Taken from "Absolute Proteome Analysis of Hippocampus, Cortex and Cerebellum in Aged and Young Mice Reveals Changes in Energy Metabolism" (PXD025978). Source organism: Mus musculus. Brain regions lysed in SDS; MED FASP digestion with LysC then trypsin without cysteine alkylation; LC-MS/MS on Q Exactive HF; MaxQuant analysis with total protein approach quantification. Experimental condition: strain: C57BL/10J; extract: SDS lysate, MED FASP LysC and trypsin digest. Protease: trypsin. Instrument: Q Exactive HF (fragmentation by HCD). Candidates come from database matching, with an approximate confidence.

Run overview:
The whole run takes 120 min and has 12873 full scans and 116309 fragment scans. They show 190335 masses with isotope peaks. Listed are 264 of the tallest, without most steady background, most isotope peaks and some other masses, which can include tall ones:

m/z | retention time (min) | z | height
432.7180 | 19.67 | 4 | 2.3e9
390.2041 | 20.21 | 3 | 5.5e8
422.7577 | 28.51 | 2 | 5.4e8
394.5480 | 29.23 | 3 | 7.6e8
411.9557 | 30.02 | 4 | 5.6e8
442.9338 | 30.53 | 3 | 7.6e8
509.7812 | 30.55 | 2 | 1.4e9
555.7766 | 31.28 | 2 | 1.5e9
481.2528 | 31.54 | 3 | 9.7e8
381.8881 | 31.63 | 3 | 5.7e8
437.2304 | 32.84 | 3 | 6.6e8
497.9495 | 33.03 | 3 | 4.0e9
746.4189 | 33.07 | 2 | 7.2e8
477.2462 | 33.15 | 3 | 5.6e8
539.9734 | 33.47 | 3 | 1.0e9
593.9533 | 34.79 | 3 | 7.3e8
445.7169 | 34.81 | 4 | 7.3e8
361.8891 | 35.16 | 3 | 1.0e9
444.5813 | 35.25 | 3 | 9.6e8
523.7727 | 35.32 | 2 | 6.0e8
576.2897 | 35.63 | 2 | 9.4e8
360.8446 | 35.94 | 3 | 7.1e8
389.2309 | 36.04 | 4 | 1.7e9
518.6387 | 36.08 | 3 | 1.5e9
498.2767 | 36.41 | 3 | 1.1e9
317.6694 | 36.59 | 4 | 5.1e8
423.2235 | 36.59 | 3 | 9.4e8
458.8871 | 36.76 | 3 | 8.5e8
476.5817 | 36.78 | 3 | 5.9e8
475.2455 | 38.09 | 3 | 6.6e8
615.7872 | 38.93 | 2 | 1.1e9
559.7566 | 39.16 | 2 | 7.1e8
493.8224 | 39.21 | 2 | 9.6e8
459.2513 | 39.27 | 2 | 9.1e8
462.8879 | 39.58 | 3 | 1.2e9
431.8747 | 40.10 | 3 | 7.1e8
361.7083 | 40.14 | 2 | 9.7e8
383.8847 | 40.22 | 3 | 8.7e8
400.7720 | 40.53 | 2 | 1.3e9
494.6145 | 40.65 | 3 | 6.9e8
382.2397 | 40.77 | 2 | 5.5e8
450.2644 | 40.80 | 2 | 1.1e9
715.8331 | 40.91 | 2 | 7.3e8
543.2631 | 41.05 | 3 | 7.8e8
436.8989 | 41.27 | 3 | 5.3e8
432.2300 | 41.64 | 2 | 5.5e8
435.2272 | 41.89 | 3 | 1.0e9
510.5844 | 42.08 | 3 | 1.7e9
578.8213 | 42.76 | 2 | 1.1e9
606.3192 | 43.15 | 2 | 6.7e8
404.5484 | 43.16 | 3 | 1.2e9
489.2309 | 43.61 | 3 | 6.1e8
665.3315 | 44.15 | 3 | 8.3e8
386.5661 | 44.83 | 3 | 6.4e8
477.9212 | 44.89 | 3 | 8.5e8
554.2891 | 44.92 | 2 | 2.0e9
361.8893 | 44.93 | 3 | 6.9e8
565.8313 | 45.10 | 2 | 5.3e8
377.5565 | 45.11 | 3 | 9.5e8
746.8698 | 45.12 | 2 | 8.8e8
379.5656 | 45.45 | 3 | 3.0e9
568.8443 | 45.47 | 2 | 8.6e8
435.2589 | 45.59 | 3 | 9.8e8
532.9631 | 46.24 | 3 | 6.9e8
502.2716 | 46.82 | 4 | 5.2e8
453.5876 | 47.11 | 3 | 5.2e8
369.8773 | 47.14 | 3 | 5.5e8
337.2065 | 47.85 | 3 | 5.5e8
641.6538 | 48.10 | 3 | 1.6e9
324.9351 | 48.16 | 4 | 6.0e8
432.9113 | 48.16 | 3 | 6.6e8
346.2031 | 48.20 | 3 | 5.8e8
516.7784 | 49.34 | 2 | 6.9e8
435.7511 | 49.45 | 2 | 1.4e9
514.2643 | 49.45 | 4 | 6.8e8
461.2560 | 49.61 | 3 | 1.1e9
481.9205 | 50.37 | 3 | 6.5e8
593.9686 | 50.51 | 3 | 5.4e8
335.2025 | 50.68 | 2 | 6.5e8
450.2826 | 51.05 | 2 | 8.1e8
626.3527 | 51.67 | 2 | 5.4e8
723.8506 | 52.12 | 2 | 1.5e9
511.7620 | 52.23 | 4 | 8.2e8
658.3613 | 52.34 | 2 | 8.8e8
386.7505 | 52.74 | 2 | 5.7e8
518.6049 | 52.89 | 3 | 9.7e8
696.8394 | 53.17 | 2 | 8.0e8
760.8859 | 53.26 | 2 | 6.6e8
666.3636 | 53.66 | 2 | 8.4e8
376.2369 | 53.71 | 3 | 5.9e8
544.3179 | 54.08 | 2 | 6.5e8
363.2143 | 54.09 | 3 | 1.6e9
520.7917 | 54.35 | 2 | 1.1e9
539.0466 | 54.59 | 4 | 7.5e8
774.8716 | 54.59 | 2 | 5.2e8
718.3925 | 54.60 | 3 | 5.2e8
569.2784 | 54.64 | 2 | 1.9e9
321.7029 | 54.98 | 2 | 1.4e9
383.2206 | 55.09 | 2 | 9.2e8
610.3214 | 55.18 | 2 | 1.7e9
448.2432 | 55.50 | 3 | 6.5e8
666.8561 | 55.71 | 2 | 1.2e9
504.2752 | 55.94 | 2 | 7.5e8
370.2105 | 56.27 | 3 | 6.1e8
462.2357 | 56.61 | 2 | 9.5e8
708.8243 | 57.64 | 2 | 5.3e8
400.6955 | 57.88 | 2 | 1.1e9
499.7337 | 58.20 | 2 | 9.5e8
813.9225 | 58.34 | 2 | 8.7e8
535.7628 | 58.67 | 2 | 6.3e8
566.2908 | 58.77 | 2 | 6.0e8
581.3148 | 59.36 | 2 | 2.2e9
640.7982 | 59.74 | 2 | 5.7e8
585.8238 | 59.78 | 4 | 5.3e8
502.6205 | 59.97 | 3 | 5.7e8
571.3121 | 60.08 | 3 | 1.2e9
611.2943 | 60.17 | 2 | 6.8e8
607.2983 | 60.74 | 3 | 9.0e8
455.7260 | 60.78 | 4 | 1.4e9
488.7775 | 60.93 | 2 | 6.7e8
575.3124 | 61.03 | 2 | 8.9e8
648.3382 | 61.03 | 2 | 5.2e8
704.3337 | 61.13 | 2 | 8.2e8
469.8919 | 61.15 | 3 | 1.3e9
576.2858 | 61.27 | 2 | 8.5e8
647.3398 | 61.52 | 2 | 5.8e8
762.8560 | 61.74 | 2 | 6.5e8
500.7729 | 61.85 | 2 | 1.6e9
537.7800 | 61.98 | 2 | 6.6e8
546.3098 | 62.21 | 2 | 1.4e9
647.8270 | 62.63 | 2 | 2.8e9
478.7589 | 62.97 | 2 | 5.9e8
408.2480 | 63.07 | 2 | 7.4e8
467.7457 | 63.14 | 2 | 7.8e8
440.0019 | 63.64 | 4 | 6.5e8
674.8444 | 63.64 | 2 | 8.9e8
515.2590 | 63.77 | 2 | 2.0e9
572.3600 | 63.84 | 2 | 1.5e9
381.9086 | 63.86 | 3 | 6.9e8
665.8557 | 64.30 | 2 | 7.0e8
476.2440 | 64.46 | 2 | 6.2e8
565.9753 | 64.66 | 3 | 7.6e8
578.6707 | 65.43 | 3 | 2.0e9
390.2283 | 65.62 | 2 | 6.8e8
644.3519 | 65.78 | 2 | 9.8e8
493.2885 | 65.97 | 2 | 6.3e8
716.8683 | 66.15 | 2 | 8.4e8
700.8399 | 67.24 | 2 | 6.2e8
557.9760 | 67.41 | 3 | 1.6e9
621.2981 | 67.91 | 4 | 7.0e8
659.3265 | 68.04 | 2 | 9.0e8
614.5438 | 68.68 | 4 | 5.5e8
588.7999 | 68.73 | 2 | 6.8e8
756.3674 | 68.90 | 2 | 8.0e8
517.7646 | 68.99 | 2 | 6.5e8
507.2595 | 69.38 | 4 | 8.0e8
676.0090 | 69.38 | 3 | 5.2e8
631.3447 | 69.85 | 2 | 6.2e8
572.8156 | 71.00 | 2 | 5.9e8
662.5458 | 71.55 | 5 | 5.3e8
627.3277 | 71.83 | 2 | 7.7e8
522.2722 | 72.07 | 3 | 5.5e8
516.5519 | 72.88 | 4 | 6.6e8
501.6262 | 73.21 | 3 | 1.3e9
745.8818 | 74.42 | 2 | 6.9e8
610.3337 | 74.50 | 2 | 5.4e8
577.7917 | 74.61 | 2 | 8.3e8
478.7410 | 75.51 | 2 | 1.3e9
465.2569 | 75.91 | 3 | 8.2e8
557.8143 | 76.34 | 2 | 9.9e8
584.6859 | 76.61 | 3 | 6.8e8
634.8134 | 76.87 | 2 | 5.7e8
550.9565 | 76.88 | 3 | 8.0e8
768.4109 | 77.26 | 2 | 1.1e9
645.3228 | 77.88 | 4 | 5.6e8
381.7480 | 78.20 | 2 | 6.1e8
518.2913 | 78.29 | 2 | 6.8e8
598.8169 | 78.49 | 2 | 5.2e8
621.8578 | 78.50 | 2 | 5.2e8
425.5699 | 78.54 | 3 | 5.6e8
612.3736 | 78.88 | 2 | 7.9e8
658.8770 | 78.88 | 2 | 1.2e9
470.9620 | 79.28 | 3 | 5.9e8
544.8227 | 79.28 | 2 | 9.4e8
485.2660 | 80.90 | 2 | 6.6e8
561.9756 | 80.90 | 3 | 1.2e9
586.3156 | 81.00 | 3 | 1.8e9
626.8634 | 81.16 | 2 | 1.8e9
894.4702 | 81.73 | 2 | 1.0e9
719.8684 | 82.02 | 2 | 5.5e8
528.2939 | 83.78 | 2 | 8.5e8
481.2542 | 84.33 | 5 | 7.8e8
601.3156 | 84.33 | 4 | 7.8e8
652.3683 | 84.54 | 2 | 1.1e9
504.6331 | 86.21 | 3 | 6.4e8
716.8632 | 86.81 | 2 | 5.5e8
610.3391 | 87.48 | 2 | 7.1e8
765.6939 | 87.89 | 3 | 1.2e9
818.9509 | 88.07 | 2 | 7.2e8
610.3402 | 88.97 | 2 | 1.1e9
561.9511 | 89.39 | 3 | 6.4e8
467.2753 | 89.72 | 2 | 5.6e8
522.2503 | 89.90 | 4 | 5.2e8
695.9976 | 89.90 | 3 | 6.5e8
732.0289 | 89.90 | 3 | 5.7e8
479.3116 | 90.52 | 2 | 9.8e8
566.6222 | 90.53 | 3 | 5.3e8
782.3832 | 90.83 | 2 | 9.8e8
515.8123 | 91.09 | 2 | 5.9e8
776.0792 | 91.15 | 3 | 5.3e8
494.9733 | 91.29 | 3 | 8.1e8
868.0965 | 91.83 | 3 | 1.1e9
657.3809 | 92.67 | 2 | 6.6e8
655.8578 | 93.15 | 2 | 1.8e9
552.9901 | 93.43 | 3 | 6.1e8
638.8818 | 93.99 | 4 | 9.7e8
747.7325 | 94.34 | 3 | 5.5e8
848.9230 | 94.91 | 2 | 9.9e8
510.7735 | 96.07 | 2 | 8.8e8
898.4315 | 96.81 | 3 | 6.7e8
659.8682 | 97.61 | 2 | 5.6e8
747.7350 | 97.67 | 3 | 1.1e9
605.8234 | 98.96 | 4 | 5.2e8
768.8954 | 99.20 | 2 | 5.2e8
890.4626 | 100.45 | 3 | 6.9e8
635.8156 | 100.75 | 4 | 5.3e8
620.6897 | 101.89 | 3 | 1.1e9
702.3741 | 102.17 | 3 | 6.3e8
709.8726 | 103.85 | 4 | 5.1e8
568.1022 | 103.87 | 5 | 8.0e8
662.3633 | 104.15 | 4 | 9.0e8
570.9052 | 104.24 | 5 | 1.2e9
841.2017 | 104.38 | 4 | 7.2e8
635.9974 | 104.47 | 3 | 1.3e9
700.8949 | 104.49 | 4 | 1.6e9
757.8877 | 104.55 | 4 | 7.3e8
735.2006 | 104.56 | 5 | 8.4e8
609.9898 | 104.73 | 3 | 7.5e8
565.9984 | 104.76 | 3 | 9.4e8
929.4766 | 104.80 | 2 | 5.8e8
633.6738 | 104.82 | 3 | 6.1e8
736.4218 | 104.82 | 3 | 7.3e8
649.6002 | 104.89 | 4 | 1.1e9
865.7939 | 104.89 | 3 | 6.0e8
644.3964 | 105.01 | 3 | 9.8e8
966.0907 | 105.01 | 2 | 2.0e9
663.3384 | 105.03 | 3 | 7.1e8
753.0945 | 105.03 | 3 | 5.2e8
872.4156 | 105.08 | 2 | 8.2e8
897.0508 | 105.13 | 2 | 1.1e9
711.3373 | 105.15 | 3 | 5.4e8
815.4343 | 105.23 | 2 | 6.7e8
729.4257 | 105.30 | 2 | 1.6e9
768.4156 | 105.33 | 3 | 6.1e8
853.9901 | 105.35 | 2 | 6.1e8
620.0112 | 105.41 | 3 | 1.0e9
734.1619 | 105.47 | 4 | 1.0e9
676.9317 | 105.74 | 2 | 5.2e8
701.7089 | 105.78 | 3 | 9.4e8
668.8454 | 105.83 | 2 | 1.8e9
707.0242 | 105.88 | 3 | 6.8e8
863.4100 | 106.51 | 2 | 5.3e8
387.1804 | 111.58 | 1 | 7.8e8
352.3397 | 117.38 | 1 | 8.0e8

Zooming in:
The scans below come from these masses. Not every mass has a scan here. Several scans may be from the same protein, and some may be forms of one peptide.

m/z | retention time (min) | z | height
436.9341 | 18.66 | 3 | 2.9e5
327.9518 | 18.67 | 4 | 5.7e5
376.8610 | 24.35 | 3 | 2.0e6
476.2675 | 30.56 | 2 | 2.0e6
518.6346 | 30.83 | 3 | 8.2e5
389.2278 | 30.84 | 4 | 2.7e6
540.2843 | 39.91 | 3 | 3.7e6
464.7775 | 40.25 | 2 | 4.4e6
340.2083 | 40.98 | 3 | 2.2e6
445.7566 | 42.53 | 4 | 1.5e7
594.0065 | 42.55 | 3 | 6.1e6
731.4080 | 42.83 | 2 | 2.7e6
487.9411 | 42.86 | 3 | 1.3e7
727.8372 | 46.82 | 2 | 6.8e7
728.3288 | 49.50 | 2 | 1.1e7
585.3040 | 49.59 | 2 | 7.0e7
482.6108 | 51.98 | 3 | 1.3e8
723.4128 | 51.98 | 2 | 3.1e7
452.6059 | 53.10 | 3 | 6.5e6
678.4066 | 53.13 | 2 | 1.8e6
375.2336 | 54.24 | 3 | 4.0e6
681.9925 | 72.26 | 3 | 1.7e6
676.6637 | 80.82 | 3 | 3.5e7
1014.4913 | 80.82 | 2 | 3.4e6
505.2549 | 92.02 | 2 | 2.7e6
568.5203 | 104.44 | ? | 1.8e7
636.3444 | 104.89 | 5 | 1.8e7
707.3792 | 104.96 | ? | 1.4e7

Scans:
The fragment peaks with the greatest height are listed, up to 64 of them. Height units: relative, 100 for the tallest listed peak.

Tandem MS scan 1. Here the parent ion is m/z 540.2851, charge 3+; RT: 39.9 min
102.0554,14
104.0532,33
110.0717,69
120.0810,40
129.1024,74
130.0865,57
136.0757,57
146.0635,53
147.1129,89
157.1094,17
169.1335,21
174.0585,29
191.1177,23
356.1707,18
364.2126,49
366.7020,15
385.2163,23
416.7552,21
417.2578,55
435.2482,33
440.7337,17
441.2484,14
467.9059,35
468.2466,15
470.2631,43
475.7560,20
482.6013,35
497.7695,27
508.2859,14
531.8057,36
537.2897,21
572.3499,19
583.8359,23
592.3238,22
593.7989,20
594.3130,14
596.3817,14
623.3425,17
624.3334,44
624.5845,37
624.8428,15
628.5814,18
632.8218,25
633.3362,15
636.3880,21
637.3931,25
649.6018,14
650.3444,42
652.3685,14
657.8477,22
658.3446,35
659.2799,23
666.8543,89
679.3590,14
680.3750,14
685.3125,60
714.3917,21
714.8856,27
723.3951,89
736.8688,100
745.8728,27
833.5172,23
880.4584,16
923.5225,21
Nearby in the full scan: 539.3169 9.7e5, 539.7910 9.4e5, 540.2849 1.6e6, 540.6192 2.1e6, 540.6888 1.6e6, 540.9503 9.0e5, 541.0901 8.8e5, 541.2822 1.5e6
Top hit: (+42.01)-MLSSRAQAARTAADK (90%)
Protein: Ubiquitin carboxyl-terminal hydrolase 30 (Usp30, Q3UN04)
Fragment ions: 147.1129 y1 | 366.7020 y7²⁺ | 623.3425 y12²⁺ | 666.8543 y13²⁺ | 723.3951 y14²⁺ | 482.6013 y14³⁺ | 174.0585 b1 | 679.3590 b13²⁺ | 736.8688 b14²⁺ | 129.1024 y1-H2O | 130.0865 y1-NH3 | 714.3917 y7-H2O | 657.8477 y13-H2O²⁺ | 658.3446 y13-NH3²⁺ | 714.8856 y14-NH3²⁺ | 146.0635 a1 | 104.0532 immonium M

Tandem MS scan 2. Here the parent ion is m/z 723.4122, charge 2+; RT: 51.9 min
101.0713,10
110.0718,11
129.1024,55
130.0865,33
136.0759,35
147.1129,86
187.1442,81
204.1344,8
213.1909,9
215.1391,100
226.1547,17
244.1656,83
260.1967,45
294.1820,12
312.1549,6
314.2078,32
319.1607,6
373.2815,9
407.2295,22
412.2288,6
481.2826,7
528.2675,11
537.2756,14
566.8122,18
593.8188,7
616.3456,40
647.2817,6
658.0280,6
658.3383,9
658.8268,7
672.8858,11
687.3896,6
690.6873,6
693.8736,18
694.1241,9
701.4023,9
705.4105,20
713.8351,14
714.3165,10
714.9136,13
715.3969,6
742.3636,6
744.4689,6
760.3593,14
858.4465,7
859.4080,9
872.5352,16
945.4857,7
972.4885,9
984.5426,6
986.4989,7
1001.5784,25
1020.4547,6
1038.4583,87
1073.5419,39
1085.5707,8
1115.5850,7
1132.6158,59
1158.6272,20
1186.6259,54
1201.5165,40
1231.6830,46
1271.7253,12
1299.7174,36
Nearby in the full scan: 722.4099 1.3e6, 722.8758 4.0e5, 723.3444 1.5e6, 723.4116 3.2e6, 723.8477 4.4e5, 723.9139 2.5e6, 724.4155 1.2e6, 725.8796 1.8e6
Top hit: TLVMEQRSQILK (99%)
Protein: Solute carrier family 12 member 5 (Slc12a5, Q91V14)
Fragment ions: 147.1129 y1 | 260.1967 y2 | 373.2815 y3 | 744.4689 y6 | 872.5352 y7 | 1001.5784 y8 | 1132.6158 y9 | 566.8122 y9²⁺ | 1231.6830 y10 | 616.3456 y10²⁺ | 672.8858 y11²⁺ | 215.1391 b2 | 314.2078 b3 | 858.4465 b7 | 945.4857 b8 | 1073.5419 b9 | 537.2756 b9²⁺ | 1186.6259 b10 | 593.8188 b10²⁺ | 1299.7174 b11 | 129.1024 y1-H2O | 130.0865 y1-NH3 | 984.5426 y8-NH3 | 1115.5850 y9-NH3 | 528.2675 b9-H2O²⁺ | 187.1442 a2 | 1158.6272 a10 | 101.0713 immonium Q
Likely also present: ERMTELYDYPK, charge 2, m/z 722.84; its peaks: 244.1656 y2 | 407.2295 y3 | 647.2817 b5 | 1038.4583 b8 | 1201.5165 b9

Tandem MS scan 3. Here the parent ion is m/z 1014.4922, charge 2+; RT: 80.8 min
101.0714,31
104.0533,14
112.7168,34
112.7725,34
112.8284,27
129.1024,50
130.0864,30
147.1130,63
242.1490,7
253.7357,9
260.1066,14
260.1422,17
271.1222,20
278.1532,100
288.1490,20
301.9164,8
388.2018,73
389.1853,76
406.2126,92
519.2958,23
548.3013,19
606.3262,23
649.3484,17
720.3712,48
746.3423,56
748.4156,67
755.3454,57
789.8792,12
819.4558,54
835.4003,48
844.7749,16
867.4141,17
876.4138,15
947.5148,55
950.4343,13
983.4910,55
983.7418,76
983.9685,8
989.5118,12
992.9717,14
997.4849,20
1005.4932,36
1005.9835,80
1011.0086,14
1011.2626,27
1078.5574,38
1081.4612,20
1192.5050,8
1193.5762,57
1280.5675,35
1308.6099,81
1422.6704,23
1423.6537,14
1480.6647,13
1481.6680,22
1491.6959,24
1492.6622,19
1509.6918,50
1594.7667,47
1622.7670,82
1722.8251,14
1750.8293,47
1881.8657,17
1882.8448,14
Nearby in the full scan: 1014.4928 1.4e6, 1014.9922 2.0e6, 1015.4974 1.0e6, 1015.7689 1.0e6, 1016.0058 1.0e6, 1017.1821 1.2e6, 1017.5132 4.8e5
Top hit: MRIFTVAQMDDNSIQMK (99%)
Protein: Solute carrier family 12 member 5 (Slc12a5, Q91V14) (or a close relative)
Fragment ions: 147.1130 y1 | 278.1532 y2 | 406.2126 y3 | 519.2958 y4 | 606.3262 y5 | 720.3712 y6 | 835.4003 y7 | 950.4343 y8 | 1081.4612 y9 | 1280.5675 y11 | 1480.6647 y13 | 288.1490 b2 | 548.3013 b4 | 649.3484 b5 | 748.4156 b6 | 819.4558 b7 | 947.5148 b8 | 1078.5574 b9 | 1193.5762 b10 | 1308.6099 b11 | 1509.6918 b13 | 755.3454 b13²⁺ | 1622.7670 b14 | 1750.8293 b15 | 1881.8657 b16 | 129.1024 y1-H2O | 130.0864 y1-NH3 | 260.1422 y2-H2O | 388.2018 y3-H2O | 389.1853 y3-NH3 | 1192.5050 y10-NH3 | 1722.8251 y15-H2O | 271.1222 b2-NH3 | 1492.6622 b13-NH3 | 746.3423 b13-H2O²⁺ | 1594.7667 a14 | 1005.4932 parent-H2O²⁺ | 1005.9835 parent-NH3²⁺ | 242.1490 int IQ | 260.1066 int QM | 101.0714 immonium Q | 104.0533 immonium M | 1481.6680 y13 iso1

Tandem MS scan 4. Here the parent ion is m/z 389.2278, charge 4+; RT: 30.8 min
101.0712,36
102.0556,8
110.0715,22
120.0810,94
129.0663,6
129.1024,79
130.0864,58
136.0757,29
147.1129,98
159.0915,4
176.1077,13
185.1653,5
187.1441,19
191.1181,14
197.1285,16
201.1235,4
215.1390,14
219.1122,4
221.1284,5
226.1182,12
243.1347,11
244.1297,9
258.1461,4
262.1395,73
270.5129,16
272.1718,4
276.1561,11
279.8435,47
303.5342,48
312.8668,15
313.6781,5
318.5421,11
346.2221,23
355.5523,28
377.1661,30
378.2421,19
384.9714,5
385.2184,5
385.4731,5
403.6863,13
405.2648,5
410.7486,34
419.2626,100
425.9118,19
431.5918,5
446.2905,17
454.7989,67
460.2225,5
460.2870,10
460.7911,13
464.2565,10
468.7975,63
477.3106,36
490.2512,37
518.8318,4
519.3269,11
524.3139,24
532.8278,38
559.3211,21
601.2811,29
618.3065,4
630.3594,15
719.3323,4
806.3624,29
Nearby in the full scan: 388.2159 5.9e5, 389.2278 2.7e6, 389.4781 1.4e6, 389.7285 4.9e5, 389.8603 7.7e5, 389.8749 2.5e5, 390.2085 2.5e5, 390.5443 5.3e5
Top hit: RRRPTLGVQLDDK (99%)
Protein: THO complex subunit 5 homolog (Thoc5, Q8BKT7)
Fragment ions: 147.1129 y1 | 262.1395 y2 | 377.1661 y3 | 490.2512 y4 | 618.3065 y5 | 419.2626 b7²⁺ | 279.8435 b7³⁺ | 468.7975 b8²⁺ | 312.8668 b8³⁺ | 532.8278 b9²⁺ | 355.5523 b9³⁺ | 431.5918 b11³⁺ | 129.1024 y1-H2O | 130.0864 y1-NH3 | 244.1297 y2-H2O | 601.2811 y5-NH3 | 410.7486 b7-NH3²⁺ | 460.2870 b8-NH3²⁺ | 524.3139 b9-NH3²⁺ | 384.9714 parent-NH3⁴⁺ | 187.1441 int TL-CO | 197.1285 int TL-H2O | 215.1390 int TL | 101.0712 immonium Q | 385.2184 parent-NH3⁴⁺ iso1 | 385.4731 parent-NH3⁴⁺ iso2

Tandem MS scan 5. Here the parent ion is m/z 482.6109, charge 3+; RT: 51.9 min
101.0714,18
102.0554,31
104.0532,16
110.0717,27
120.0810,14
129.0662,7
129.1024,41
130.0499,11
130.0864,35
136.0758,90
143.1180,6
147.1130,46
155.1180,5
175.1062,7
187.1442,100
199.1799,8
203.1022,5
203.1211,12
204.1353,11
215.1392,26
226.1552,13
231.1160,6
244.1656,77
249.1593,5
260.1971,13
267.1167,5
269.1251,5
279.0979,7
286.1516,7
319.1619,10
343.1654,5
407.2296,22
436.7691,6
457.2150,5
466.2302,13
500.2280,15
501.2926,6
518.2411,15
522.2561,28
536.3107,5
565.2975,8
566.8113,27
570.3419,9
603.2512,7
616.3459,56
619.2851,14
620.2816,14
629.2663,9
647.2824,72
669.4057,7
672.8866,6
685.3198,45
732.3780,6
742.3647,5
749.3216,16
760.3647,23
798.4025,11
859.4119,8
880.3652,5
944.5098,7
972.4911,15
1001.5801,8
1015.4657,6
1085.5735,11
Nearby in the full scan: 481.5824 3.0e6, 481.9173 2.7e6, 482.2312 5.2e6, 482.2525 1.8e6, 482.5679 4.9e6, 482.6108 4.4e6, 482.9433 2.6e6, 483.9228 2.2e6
The same neutral mass as scan 2, at another charge and at about the same time. Recurring here: that scan's b2, y1, y2, y8, y9²⁺, y10²⁺ and y11²⁺.
Top hit: TLVMEQRSQILK (99%)
Protein: Solute carrier family 12 member 5 (Slc12a5, Q91V14)
Fragment ions: 147.1130 y1 | 260.1971 y2 | 187.1442 y3²⁺ | 436.7691 y7²⁺ | 1001.5801 y8 | 501.2926 y8²⁺ | 566.8113 y9²⁺ | 616.3459 y10²⁺ | 672.8866 y11²⁺ | 215.1392 b2 | 129.1024 y1-H2O | 130.0864 y1-NH3 | 685.3198 b6-NH3 | 101.0714 immonium Q | 102.0554 immonium E | 104.0532 immonium M
Likely also present: ERMTELYDYPK, charge 3, m/z 482.23; its peaks: 244.1656 y2 | 286.1516 b2 | 407.2296 y3 | 518.2411 b4 | 522.2561 y4 | 647.2824 b5 | 760.3647 b6 | 798.4025 y6

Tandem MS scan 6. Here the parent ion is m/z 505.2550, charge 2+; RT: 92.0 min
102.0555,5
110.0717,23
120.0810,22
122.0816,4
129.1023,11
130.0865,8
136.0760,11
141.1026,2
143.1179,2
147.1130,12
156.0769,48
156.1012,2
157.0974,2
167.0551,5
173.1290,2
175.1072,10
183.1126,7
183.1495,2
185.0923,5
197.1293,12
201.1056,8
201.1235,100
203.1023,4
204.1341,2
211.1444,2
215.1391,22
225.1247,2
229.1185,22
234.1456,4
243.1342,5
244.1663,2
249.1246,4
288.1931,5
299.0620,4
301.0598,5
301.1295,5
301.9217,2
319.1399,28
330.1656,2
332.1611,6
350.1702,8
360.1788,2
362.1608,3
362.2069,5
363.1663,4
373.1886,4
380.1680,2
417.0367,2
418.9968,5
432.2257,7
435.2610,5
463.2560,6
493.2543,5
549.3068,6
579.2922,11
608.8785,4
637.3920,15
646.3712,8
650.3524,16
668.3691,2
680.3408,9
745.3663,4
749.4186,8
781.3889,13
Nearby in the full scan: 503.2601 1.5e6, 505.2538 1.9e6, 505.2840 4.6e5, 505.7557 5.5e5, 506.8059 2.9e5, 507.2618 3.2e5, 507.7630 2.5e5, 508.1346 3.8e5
Top hit: DLTTFLYH (99%)
Protein: Solute carrier family 12 member 5 (Slc12a5, Q91V14)
Fragment ions: 156.0769 y1 | 319.1399 y2 | 432.2257 y3 | 579.2922 y4 | 680.3408 y5 | 781.3889 y6 | 229.1185 b2 | 330.1656 b3 | 301.1295 y2-H2O | 201.1235 a2 | 175.1072 int TT-CO | 185.0923 int TT-H2O | 197.1293 int LT-H2O | 203.1023 int TT | 215.1391 int LT | 249.1246 int TF | 332.1611 int TTF-H2O | 350.1702 int TTF | 362.2069 int TFL | 463.2560 int LTTF | 110.0717 immonium H | 120.0810 immonium F | 136.0760 immonium Y

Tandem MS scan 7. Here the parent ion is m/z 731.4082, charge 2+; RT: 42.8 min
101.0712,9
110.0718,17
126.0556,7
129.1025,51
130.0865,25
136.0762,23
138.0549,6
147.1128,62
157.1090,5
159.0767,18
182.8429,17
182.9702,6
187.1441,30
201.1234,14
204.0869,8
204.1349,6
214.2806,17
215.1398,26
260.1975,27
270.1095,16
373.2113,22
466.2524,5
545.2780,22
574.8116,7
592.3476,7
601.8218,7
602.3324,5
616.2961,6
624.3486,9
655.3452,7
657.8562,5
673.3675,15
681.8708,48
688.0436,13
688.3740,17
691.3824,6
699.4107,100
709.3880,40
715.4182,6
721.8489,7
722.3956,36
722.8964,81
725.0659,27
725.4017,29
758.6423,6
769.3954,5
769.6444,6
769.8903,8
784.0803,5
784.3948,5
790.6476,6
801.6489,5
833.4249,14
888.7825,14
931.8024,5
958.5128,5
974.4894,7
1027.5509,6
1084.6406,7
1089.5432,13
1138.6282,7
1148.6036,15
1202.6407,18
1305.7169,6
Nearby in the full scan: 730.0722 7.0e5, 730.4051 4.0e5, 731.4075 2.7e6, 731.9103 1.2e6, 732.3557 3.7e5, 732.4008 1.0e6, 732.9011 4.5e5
Compared with scan 5, this peptide measures about 15.99 Da heavier. Recurring here: scan 5's b2, y1 and y2. Moved by the same mass, divided by the ion's charge: that scan's y9²⁺ to 574.8116, y10²⁺ to 624.3486.
Top hit: TLVM(+15.99)EQRSQILK (90%)
Protein: Solute carrier family 12 member 5 (Slc12a5, Q91V14)
Fragment ions: 147.1128 y1 | 260.1975 y2 | 1148.6036 y9 | 574.8116 y9²⁺ | 624.3486 y10²⁺ | 215.1398 b2 | 1089.5432 b9 | 545.2780 b9²⁺ | 1202.6407 b10 | 601.8218 b10²⁺ | 129.1025 y1-H2O | 130.0865 y1-NH3 | 592.3476 y10-CH4SO²⁺ | 1138.6282 b10-CH4SO | 187.1441 a2 | 699.4107 parent-CH4SO²⁺ | 722.3956 parent-H2O²⁺ | 722.8964 parent-NH3²⁺ | 101.0712 immonium Q

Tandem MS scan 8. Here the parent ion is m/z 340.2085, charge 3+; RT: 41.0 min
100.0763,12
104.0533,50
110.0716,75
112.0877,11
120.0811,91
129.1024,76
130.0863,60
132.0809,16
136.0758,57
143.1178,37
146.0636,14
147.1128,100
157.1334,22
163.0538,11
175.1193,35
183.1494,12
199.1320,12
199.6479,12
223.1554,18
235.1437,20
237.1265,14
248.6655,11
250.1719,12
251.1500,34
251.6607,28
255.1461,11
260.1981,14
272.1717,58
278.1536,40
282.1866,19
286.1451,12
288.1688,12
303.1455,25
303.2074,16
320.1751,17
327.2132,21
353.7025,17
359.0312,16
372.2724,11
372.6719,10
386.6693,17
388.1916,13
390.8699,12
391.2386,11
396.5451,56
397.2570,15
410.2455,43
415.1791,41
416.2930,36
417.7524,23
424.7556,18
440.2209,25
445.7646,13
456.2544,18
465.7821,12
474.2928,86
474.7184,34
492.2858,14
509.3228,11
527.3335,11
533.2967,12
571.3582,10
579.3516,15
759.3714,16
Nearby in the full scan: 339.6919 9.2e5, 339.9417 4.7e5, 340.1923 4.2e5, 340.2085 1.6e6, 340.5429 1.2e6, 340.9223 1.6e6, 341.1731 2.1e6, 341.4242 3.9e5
Top hit: AVRVTTLMK (99%)
Protein: CaM kinase-like vesicle-associated protein (Camkv, Q3UHL1)
Fragment ions: 147.1128 y1 | 278.1536 y2 | 391.2386 y3 | 492.2858 y4 | 424.7556 y7²⁺ | 474.2928 y8²⁺ | 327.2132 b3 | 527.3335 b5 | 129.1024 y1-H2O | 130.0863 y1-NH3 | 288.1688 y5-H2O²⁺ | 465.7821 y8-NH3²⁺ | 509.3228 b5-H2O | 143.1178 a2 | 104.0533 immonium M | 112.0877 immonium R-NH3

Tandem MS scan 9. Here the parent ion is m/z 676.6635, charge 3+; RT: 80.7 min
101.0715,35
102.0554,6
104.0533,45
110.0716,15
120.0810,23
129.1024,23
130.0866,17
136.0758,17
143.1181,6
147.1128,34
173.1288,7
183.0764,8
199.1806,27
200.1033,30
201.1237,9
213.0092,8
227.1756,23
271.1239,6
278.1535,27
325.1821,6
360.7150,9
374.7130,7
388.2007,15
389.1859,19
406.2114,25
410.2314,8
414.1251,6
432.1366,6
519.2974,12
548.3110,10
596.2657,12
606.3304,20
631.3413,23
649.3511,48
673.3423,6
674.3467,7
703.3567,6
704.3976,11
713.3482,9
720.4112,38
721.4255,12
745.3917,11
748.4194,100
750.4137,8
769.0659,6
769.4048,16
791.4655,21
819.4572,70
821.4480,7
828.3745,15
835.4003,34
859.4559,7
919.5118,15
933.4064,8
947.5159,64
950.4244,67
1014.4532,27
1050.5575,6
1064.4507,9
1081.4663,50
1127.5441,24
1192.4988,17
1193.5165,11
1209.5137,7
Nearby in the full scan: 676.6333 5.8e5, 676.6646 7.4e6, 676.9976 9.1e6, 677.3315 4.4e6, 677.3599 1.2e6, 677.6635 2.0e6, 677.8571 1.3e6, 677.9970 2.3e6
Same neutral mass as scan 3, at another charge and at about the same time. Recurring here: scan 3's y1, y2, y3, y4, y5, y7, y8 and y9.
Top hit: MRIFTVAQMDDNSIQMK (99%)
Protein: Solute carrier family 12 member 5 (Slc12a5, Q91V14) (or a close relative)
Fragment ions: 147.1128 y1 | 278.1535 y2 | 406.2114 y3 | 519.2974 y4 | 606.3304 y5 | 835.4003 y7 | 950.4244 y8 | 1081.4663 y9 | 1209.5137 y10 | 201.1237 b3²⁺ | 649.3511 b5 | 325.1821 b5²⁺ | 748.4194 b6 | 374.7130 b6²⁺ | 819.4572 b7 | 410.2314 b7²⁺ | 947.5159 b8 | 129.1024 y1-H2O | 130.0866 y1-NH3 | 388.2007 y3-H2O | 389.1859 y3-NH3 | 933.4064 y8-NH3 | 1064.4507 y9-NH3 | 1192.4988 y10-NH3 | 596.2657 y10-H2O²⁺ | 271.1239 b2-NH3 | 631.3413 b5-H2O | 791.4655 a7 | 200.1033 int AQ | 432.1366 int DDNS | 101.0715 immonium Q | 104.0533 immonium M | 120.0810 immonium F
Likely also present: LIIWDSYTTNK, charge 2, m/z 677.36; its peaks: 227.1756 b2 | 713.3482 y6 | 828.3745 y7 | 1014.4532 y8 | 1127.5441 y9

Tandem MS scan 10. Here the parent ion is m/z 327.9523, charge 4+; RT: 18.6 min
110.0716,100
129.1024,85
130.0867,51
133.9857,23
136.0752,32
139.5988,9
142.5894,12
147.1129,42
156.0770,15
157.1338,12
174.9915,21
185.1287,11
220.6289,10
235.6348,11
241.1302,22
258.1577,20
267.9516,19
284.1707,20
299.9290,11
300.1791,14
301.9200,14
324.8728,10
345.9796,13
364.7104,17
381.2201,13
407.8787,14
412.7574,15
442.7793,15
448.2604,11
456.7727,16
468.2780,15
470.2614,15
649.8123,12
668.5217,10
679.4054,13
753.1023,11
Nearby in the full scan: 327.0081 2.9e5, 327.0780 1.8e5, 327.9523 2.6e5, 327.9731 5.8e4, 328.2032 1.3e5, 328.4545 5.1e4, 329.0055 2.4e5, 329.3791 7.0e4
Top hit: TRVQSRLALHK (99%)
Protein: THO complex subunit 5 homolog (Thoc5, Q8BKT7)
Fragment ions: 147.1129 y1 | 284.1707 y2 | 142.5894 y2²⁺ | 412.7574 y7²⁺ | 258.1577 b2 | 364.7104 b6²⁺ | 456.7727 b8²⁺ | 129.1024 y1-H2O | 130.0867 y1-NH3 | 468.2780 y8-NH3²⁺ | 241.1302 b2-NH3 | 448.2604 b8-NH3²⁺ | 157.1338 int LA-CO | 185.1287 int LA | 110.0716 immonium H

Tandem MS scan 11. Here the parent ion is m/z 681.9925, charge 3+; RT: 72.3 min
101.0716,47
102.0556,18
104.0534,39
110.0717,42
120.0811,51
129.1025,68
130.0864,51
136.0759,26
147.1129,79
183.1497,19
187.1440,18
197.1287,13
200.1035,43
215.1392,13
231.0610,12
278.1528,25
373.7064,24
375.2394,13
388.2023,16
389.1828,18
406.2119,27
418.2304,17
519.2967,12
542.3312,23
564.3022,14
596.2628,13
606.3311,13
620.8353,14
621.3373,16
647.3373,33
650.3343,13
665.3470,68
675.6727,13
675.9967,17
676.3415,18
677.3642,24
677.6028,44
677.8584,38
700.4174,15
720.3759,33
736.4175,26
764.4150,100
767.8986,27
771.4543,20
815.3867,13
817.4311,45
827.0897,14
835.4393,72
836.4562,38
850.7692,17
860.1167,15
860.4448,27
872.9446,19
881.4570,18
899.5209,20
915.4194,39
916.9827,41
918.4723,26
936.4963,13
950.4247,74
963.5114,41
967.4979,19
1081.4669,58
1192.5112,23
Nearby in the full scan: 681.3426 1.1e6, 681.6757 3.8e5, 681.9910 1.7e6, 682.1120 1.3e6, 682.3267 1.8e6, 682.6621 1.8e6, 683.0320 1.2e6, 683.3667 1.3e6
Against scan 3, the neutral mass is about 15.99 Da heavier. Recurring here: that scan's y1, y2, y3, y4, y5, y6, y8 and y9. Shifted by that mass: scan 3's b5 to 665.3470, b6 to 764.4150, b7 to 835.4393, b8 to 963.5114.
Top hit: M(+15.99)RIFTVAQMDDNSIQMK (99%)
Protein: Solute carrier family 12 member 5 (Slc12a5, Q91V14) (or a close relative)
Fragment ions: 147.1129 y1 | 278.1528 y2 | 406.2119 y3 | 519.2967 y4 | 606.3311 y5 | 720.3759 y6 | 950.4247 y8 | 1081.4669 y9 | 564.3022 b4 | 665.3470 b5 | 764.4150 b6 | 835.4393 b7 | 418.2304 b7²⁺ | 963.5114 b8 | 129.1025 y1-H2O | 130.0864 y1-NH3 | 388.2023 y3-H2O | 389.1828 y3-NH3 | 1192.5112 y10-NH3 | 596.2628 y10-H2O²⁺ | 647.3373 b5-H2O | 700.4174 b6-CH4SO | 373.7064 b6-H2O²⁺ | 771.4543 b7-CH4SO | 817.4311 b7-H2O | 736.4175 a6 | 675.9967 parent-H2O³⁺ | 200.1035 int AQ | 231.0610 int DD | 101.0716 immonium Q | 104.0534 immonium M | 120.0811 immonium F

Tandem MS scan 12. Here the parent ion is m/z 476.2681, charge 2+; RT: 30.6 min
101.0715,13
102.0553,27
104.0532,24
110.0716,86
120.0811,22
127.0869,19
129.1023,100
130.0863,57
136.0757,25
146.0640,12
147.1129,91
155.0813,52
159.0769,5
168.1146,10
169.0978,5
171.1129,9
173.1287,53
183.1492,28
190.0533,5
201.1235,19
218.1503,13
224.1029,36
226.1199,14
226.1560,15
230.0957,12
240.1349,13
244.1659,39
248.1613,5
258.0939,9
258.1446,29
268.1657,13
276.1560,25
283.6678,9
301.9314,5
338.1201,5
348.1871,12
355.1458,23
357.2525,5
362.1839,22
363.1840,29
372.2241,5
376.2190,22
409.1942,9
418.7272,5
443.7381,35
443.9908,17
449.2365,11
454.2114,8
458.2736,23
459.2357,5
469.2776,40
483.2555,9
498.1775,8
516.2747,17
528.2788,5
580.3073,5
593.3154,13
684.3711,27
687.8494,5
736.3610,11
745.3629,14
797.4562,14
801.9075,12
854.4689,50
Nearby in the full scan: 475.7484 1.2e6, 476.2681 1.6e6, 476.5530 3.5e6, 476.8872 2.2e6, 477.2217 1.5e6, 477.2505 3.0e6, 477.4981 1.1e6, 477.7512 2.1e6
Top hit: PGLSQPGAPK (99%)
Protein: Ubiquitin carboxyl-terminal hydrolase 30 (Usp30, Q3UN04)
Fragment ions: 147.1129 y1 | 244.1659 y2 | 372.2241 y4 | 469.2776 y5 | 684.3711 y7 | 797.4562 y8 | 854.4689 y9 | 155.0813 b2 | 268.1657 b3 | 483.2555 b5 | 580.3073 b6 | 129.1023 y1-H2O | 130.0863 y1-NH3 | 226.1560 y2-H2O | 127.0869 a2 | 226.1199 int PGA | 240.1349 int GLS-H2O | 258.1446 int GLS | 101.0715 immonium Q

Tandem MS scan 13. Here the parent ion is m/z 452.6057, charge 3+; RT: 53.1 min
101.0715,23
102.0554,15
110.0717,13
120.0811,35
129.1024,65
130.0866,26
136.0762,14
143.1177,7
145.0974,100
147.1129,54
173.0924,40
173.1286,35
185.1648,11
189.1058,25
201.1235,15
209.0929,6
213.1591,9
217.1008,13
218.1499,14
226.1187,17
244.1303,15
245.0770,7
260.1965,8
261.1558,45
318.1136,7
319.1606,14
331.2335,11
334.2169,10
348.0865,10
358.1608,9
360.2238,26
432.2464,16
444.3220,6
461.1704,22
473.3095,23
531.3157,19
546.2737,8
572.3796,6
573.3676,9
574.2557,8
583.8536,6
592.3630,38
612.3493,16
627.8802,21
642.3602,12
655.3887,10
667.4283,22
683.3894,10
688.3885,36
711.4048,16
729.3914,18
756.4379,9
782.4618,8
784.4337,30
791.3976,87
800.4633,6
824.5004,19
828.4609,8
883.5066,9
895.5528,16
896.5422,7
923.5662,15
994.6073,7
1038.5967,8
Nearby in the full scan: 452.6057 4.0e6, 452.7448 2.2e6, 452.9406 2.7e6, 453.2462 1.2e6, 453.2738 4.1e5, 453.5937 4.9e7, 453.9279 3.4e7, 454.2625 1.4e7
Top hit: TAVRLNEVIVNK (99%)
Protein: Solute carrier family 12 member 5 (Slc12a5, Q91V14)
Fragment ions: 147.1129 y1 | 261.1558 y2 | 360.2238 y3 | 473.3095 y4 | 572.3796 y5 | 592.3630 y10²⁺ | 627.8802 y11²⁺ | 173.0924 b2 | 655.3887 b6 | 784.4337 b7 | 883.5066 b8 | 129.1024 y1-H2O | 130.0866 y1-NH3 | 244.1303 y2-NH3 | 583.8536 y10-NH3²⁺ | 145.0974 a2 | 756.4379 a7 | 102.0554 immonium E

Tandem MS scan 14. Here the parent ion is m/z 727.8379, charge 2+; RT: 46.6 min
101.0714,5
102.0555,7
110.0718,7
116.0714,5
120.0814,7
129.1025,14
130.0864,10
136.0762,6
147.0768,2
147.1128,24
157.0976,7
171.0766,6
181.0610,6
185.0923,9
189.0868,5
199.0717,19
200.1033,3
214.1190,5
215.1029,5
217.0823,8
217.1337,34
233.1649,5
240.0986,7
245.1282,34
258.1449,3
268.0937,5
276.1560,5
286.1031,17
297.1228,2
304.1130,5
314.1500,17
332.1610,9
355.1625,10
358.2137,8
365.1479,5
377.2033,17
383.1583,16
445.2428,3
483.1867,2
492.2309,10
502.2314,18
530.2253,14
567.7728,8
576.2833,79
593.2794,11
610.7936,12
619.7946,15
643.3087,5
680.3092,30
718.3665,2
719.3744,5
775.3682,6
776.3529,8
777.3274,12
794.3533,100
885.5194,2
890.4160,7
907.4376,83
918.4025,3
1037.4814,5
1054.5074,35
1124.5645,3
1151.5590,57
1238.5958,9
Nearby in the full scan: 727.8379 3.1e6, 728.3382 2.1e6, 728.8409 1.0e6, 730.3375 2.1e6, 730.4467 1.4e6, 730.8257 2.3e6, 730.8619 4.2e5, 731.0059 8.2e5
Top hit: ESSPFINSTDTEK (99%)
Protein: Solute carrier family 12 member 5 (Slc12a5, Q91V14)
Fragment ions: 147.1128 y1 | 276.1560 y2 | 377.2033 y3 | 492.2309 y4 | 593.2794 y5 | 680.3092 y6 | 794.3533 y7 | 907.4376 y8 | 1054.5074 y9 | 1151.5590 y10 | 576.2833 y10²⁺ | 1238.5958 y11 | 619.7946 y11²⁺ | 217.0823 b2 | 304.1130 b3 | 775.3682 b7 | 129.1025 y1-H2O | 130.0864 y1-NH3 | 258.1449 y2-H2O | 777.3274 y7-NH3 | 890.4160 y8-NH3 | 1037.4814 y9-NH3 | 567.7728 y10-NH3²⁺ | 610.7936 y11-H2O²⁺ | 199.0717 b2-H2O | 286.1031 b3-H2O | 383.1583 b4-H2O | 530.2253 b5-H2O | 643.3087 b6-H2O | 102.0555 a1 | 189.0868 a2 | 157.0976 int SP-CO | 185.0923 int SP | 217.1337 int PF-CO | 245.1282 int PF | 314.1500 int SPF-H2O | 332.1610 int SPF | 358.2137 int PFI | 445.2428 int SPFI | 120.0814 immonium F

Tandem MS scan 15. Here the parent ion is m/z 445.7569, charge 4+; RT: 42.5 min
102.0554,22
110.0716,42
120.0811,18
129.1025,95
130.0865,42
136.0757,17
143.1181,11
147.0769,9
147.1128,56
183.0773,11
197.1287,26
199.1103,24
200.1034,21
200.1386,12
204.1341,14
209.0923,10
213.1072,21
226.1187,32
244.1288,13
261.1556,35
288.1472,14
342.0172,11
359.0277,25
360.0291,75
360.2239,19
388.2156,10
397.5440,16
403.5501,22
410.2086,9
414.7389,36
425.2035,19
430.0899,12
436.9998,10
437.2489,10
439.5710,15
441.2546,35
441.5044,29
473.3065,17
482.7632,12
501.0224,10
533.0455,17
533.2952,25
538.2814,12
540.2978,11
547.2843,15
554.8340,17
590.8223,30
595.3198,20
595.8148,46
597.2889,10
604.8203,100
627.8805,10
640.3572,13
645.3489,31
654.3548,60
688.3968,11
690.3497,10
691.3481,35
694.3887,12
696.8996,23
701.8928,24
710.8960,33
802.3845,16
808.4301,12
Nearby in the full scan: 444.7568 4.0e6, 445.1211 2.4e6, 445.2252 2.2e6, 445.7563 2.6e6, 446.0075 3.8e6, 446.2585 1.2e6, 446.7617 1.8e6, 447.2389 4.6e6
Against scan 13, the neutral mass is about 424.20 Da heavier. Shared peaks include that scan's y1, y2, y3, y4 and y11²⁺. Moved by the same mass: scan 13's b2 to 597.2889 (b5 here).
Top hit: RMHTAVRLNEVIVNK (99%)
Protein: Solute carrier family 12 member 5 (Slc12a5, Q91V14)
Fragment ions: 147.1128 y1 | 261.1556 y2 | 360.2239 y3 | 473.3065 y4 | 627.8805 y11²⁺ | 288.1472 b2 | 425.2035 b3 | 213.1072 b3²⁺ | 597.2889 b5 | 540.2978 b9²⁺ | 604.8203 b10²⁺ | 403.5501 b10³⁺ | 654.3548 b11²⁺ | 710.8960 b12²⁺ | 129.1025 y1-H2O | 130.0865 y1-NH3 | 244.1288 y2-NH3 | 595.8148 b10-H2O²⁺ | 645.3489 b11-H2O²⁺ | 701.8928 b12-H2O²⁺ | 441.2546 parent-H2O⁴⁺ | 441.5044 parent-NH3⁴⁺ | 102.0554 immonium E | 110.0716 immonium H

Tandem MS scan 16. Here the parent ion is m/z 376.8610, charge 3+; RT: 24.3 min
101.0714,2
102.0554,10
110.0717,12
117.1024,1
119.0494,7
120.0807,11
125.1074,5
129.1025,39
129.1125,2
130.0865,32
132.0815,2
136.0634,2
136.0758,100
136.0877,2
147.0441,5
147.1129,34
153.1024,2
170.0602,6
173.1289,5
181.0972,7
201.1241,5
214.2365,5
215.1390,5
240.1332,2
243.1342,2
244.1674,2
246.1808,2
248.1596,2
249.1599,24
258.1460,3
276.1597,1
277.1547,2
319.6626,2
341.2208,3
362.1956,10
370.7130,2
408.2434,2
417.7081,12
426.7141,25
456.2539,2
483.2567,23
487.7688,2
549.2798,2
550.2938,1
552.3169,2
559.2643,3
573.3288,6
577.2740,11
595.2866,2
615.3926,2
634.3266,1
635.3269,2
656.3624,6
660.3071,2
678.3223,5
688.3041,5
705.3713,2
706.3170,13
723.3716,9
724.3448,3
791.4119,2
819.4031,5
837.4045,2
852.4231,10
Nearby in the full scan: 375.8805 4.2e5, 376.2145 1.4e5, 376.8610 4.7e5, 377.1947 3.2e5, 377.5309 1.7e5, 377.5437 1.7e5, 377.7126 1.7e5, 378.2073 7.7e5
Top hit: YIEYRGAEK (99%)
Protein: Solute carrier family 12 member 5 (Slc12a5, Q91V14) (or a close relative)
Fragment ions: 147.1129 y1 | 362.1956 y6²⁺ | 852.4231 y7 | 426.7141 y7²⁺ | 483.2567 y8²⁺ | 277.1547 b2 | 129.1025 y1-H2O | 130.0865 y1-NH3 | 258.1460 y2-H2O | 705.3713 y6-H2O | 417.7081 y7-H2O²⁺ | 249.1599 a2 | 215.1390 int IE-CO | 243.1342 int IE | 102.0554 immonium E | 129.1125 immonium R | 136.0758 immonium Y

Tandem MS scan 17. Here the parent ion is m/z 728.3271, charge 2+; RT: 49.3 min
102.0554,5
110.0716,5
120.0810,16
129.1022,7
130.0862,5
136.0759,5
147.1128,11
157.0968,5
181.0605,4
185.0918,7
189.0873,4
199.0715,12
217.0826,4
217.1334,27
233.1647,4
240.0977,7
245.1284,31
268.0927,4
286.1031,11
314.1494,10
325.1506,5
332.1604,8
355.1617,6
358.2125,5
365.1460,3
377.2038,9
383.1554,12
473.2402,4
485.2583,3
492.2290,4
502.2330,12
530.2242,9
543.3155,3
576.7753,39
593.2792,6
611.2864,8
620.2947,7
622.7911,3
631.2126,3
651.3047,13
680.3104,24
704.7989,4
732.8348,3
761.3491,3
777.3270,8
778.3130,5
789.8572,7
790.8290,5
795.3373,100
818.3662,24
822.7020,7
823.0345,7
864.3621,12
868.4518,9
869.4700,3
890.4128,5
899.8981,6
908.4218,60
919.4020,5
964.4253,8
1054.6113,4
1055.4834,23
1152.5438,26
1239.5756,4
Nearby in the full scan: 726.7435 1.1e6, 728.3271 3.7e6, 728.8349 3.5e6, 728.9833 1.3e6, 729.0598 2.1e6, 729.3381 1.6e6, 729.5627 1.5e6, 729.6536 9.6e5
Relative to scan 14, the neutral mass is about 0.98 Da heavier. Recurring here: that scan's b2, y1, y3, y4, y5 and y6. Shifted by that mass, divided by the ion's charge: scan 14's y7 to 795.3373, y8 to 908.4218, y9 to 1055.4834, y10 to 1152.5438, y10²⁺ to 576.7753.
Top hit: ESSPFIN(+0.98)STDTEK (99%)
Protein: Solute carrier family 12 member 5 (Slc12a5, Q91V14)
Fragment ions: 147.1128 y1 | 377.2038 y3 | 492.2290 y4 | 593.2792 y5 | 680.3104 y6 | 795.3373 y7 | 908.4218 y8 | 1055.4834 y9 | 1152.5438 y10 | 576.7753 y10²⁺ | 1239.5756 y11 | 620.2947 y11²⁺ | 217.0826 b2 | 964.4253 b9 | 129.1022 y1-H2O | 130.0862 y1-NH3 | 777.3270 y7-H2O | 778.3130 y7-NH3 | 890.4128 y8-H2O | 611.2864 y11-H2O²⁺ | 199.0715 b2-H2O | 286.1031 b3-H2O | 383.1554 b4-H2O | 530.2242 b5-H2O | 102.0554 a1 | 189.0873 a2 | 157.0968 int SP-CO | 185.0918 int SP | 217.1334 int PF-CO | 245.1284 int PF | 314.1494 int SPF-H2O | 332.1604 int SPF | 358.2125 int PFI | 473.2402 int PFIN(+0.98) | 120.0810 immonium F

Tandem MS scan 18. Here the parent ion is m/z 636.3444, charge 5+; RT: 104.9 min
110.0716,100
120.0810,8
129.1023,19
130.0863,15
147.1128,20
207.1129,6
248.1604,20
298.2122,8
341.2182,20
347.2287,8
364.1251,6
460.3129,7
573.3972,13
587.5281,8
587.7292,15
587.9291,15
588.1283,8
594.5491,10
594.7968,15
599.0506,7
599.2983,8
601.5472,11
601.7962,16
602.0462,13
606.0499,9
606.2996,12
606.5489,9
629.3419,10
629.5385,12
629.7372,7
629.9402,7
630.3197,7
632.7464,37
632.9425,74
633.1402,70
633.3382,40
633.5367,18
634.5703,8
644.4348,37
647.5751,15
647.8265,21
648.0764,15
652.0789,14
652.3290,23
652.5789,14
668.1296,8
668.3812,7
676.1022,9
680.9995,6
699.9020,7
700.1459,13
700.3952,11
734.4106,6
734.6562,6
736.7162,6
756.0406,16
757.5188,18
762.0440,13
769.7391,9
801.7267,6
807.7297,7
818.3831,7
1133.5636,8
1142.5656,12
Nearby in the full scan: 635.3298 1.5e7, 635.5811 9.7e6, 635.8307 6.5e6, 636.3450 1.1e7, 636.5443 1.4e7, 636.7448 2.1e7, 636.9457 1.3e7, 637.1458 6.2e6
Top hit: EDHQTWRNFIELVRETTAGHLALLVTK (90%)
Protein: Solute carrier family 12 member 5 (Slc12a5, Q91V14)
Fragment ions: 147.1128 y1 | 248.1604 y2 | 347.2287 y3 | 460.3129 y4 | 573.3972 y5 | 644.4348 y6 | 757.5188 y7 | 587.5281 y25⁵⁺ | 1142.5656 b19²⁺ | 762.0440 b19³⁺ | 807.7297 b20³⁺ | 129.1023 y1-H2O | 130.0863 y1-NH3 | 668.3812 y13-H2O²⁺ | 364.1251 b3-H2O | 1133.5636 b19-H2O²⁺ | 632.7464 parent-H2O⁵⁺ | 632.9425 parent-NH3⁵⁺ | 298.2122 int LAL | 110.0716 immonium H | 120.0810 immonium F | 587.7292 y25⁵⁺ iso1 | 587.9291 y25⁵⁺ iso2 | 588.1283 y25⁵⁺ iso3 | 633.1402 parent-NH3⁵⁺ iso1 | 633.3382 parent-NH3⁵⁺ iso2 | 633.5367 parent-NH3⁵⁺ iso3

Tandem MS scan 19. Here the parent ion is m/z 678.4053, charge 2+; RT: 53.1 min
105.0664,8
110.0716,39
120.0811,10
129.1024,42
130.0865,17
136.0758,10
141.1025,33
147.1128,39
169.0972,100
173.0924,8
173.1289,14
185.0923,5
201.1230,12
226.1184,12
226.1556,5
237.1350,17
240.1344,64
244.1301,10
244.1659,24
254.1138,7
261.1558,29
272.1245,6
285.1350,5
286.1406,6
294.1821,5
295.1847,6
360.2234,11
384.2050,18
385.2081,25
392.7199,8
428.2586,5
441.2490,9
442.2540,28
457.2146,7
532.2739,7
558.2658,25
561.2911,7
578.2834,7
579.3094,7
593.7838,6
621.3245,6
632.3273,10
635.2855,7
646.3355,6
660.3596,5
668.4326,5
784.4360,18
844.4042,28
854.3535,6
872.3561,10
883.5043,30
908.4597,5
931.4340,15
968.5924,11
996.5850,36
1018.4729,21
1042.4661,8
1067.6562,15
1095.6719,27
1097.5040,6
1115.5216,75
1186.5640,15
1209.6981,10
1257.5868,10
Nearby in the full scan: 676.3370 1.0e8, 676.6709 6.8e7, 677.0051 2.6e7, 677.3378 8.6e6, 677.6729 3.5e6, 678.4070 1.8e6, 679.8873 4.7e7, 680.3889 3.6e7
Same neutral mass as scan 13, in a different charge state and at about the same time. The peaks in common include scan 13's b2, b7, b8, y1, y2 and y3.
Top hit: TAVRLNEVIVNK (99%)
Protein: Solute carrier family 12 member 5 (Slc12a5, Q91V14)
Fragment ions: 147.1128 y1 | 261.1558 y2 | 360.2234 y3 | 173.0924 b2 | 428.2586 b4 | 784.4360 b7 | 392.7199 b7²⁺ | 883.5043 b8 | 442.2540 b8²⁺ | 996.5850 b9 | 1209.6981 b11 | 129.1024 y1-H2O | 130.0865 y1-NH3 | 244.1301 y2-NH3 | 384.2050 b7-NH3²⁺ | 244.1659 a3 | 968.5924 a9

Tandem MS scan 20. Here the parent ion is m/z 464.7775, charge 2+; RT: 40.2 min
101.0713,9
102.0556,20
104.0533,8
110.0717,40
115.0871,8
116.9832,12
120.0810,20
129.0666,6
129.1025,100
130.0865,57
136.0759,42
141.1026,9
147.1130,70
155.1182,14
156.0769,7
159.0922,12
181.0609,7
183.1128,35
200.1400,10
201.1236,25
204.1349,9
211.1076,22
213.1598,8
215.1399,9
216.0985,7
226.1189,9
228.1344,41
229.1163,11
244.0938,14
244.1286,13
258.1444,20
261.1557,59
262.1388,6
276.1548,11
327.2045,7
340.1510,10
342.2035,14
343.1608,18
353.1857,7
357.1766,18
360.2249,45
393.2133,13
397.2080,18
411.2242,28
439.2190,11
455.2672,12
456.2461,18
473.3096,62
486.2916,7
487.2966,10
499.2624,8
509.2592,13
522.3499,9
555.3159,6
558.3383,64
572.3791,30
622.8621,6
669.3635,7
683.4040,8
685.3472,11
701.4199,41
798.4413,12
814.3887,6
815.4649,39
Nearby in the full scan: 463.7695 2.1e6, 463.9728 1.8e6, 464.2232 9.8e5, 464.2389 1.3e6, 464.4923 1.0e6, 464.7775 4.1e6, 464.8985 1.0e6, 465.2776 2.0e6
Relative to scan 13, this peptide measures about 427.25 Da lighter. Recurring here: scan 13's y1, y2, y3, y4 and y5. Shifted by that mass: that scan's b6 to 228.1344 (b2 here), b7 to 357.1766 (b3 here), b8 to 456.2461 (b4 here).
Top hit: LNEVIVNK (99%)
Protein: Solute carrier family 12 member 5 (Slc12a5, Q91V14) (or a close relative)
Fragment ions: 147.1130 y1 | 261.1557 y2 | 360.2249 y3 | 473.3096 y4 | 572.3791 y5 | 701.4199 y6 | 815.4649 y7 | 228.1344 b2 | 357.1766 b3 | 456.2461 b4 | 129.1025 y1-H2O | 130.0865 y1-NH3 | 244.1286 y2-NH3 | 683.4040 y6-H2O | 798.4413 y7-NH3 | 211.1076 b2-NH3 | 340.1510 b3-NH3 | 439.2190 b4-NH3 | 200.1400 a2 | 201.1236 int EV-CO | 213.1598 int VI | 216.0985 int NE-CO | 229.1163 int EV | 244.0938 int NE | 327.2045 int IVN | 342.2035 int EVI | 343.1608 int NEV | 102.0556 immonium E

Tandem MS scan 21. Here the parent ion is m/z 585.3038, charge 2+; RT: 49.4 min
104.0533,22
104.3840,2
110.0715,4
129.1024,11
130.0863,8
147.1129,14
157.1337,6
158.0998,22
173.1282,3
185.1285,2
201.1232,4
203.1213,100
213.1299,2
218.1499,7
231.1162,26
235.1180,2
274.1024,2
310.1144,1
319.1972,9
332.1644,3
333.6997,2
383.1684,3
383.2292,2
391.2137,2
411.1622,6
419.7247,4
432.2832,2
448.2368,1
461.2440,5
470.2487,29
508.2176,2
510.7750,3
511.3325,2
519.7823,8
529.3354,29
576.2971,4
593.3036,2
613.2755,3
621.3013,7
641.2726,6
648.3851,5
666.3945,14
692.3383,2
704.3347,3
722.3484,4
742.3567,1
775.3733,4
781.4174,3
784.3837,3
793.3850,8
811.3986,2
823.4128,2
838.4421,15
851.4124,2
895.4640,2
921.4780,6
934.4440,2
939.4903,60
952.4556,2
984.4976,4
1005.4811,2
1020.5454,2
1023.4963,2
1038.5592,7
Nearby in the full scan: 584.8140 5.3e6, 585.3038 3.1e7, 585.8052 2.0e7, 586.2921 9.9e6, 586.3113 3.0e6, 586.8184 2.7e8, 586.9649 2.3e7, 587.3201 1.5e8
Top hit: KGRDQTHEAK (80%); something unlisted (20%)
Protein: THO complex subunit 5 homolog (Thoc5, Q8BKT7), if the peptide is right
Fragment ions: 147.1129 y1 | 218.1499 y2 | 984.4976 y8 | 823.4128 b7 | 952.4556 b8 | 1023.4963 b9 | 129.1024 y1-H2O | 130.0863 y1-NH3 | 201.1232 y2-NH3 | 934.4440 b8-H2O | 1005.4811 b9-H2O | 576.2971 parent-H2O²⁺ | 110.0715 immonium H

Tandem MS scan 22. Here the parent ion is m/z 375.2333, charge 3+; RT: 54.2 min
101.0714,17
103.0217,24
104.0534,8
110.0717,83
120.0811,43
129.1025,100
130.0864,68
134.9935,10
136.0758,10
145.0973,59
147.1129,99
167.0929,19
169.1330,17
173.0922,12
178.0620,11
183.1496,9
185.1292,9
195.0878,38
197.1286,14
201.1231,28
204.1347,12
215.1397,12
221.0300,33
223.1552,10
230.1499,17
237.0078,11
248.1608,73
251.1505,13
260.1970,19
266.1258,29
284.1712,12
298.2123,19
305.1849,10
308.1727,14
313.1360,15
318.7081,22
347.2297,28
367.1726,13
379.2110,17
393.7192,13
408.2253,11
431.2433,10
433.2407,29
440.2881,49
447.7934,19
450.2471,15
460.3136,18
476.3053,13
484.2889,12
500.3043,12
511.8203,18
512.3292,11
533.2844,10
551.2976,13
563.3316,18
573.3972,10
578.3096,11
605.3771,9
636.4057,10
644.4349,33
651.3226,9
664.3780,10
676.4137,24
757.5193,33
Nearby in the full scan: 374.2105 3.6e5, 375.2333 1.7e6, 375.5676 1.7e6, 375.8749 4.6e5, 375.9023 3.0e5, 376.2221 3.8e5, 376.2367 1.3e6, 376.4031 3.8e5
Against scan 18, this peptide measures about 2054.01 Da lighter. Recurring here: scan 18's y1, y2, y3, y4, y5, y6 and y7.
Top hit: TAGHLALLVTK (99%)
Protein: Solute carrier family 12 member 5 (Slc12a5, Q91V14)
Fragment ions: 147.1129 y1 | 248.1608 y2 | 347.2297 y3 | 460.3136 y4 | 573.3972 y5 | 644.4349 y6 | 757.5193 y7 | 447.7934 y8²⁺ | 476.3053 y9²⁺ | 511.8203 y10²⁺ | 173.0922 b2 | 367.1726 b4 | 551.2976 b6 | 664.3780 b7 | 129.1025 y1-H2O | 130.0864 y1-NH3 | 230.1499 y2-H2O | 533.2844 b6-H2O | 145.0973 a2 | 167.0929 int GH-CO | 185.1292 int LA | 195.0878 int GH | 201.1231 int VT | 223.1552 int HL-CO | 251.1505 int HL | 266.1258 int AGH | 298.2123 int LAL | 308.1727 int GHL | 379.2110 int AGHL | 110.0717 immonium H

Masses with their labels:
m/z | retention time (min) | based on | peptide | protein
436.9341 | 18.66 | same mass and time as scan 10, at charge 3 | TRVQSRLALHK | Thoc5
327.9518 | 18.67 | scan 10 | TRVQSRLALHK | Thoc5
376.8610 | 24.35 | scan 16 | YIEYRGAEK | Slc12a5 (or a close relative)
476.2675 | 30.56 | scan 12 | PGLSQPGAPK | Usp30
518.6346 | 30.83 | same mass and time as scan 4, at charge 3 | RRRPTLGVQLDDK | Thoc5
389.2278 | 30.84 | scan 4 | RRRPTLGVQLDDK | Thoc5
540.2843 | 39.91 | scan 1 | (+42.01)-MLSSRAQAARTAADK | Usp30
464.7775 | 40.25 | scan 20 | LNEVIVNK | Slc12a5 (or a close relative)
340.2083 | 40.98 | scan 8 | AVRVTTLMK | Camkv
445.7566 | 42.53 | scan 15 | RMHTAVRLNEVIVNK | Slc12a5
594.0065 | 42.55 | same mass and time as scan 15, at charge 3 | RMHTAVRLNEVIVNK | Slc12a5
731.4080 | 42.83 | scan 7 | TLVM(+15.99)EQRSQILK | Slc12a5
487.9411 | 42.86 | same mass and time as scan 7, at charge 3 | TLVM(+15.99)EQRSQILK | Slc12a5
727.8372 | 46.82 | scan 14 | ESSPFINSTDTEK | Slc12a5
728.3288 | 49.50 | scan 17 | ESSPFIN(+0.98)STDTEK | Slc12a5
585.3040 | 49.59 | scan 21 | KGRDQTHEAK (uncertain) | Thoc5, if the peptide is right
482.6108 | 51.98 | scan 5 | TLVMEQRSQILK | Slc12a5
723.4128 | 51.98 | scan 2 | TLVMEQRSQILK | Slc12a5
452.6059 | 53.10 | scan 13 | TAVRLNEVIVNK | Slc12a5
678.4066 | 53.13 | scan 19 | TAVRLNEVIVNK | Slc12a5
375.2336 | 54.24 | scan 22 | TAGHLALLVTK | Slc12a5
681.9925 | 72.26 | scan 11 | M(+15.99)RIFTVAQMDDNSIQMK | Slc12a5 (or a close relative)
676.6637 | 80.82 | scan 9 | MRIFTVAQMDDNSIQMK | Slc12a5 (or a close relative)
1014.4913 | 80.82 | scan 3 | MRIFTVAQMDDNSIQMK | Slc12a5 (or a close relative)
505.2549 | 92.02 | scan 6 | DLTTFLYH | Slc12a5
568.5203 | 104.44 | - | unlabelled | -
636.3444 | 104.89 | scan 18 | EDHQTWRNFIELVRETTAGHLALLVTK | Slc12a5
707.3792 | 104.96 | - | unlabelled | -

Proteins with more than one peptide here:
- Scans 1 and 12: 2 peptides of Ubiquitin carboxyl-terminal hydrolase 30 (Usp30, Q3UN04). These scans cover residues 1-15 and 389-398 of its 517 residues.
- Scans 2, 3, 5, 6, 7, 9, 11, 13, 14, 15, 16, 17, 18, 19, 20 and 22: 10 peptides of Solute carrier family 12 member 5 (Slc12a5, Q91V14). These scans cover residues 47-59, 654-662, 806-832, 879-895, 897-904, 929-940 and 1071-1085 of its 1138 residues. 3 of the peptides could also come from a close relative.
- Scans 4 and 10: 2 peptides of THO complex subunit 5 homolog (Thoc5, Q8BKT7). These scans cover residues 324-336 and 481-491 of its 683 residues. Scan 21 may belong here too.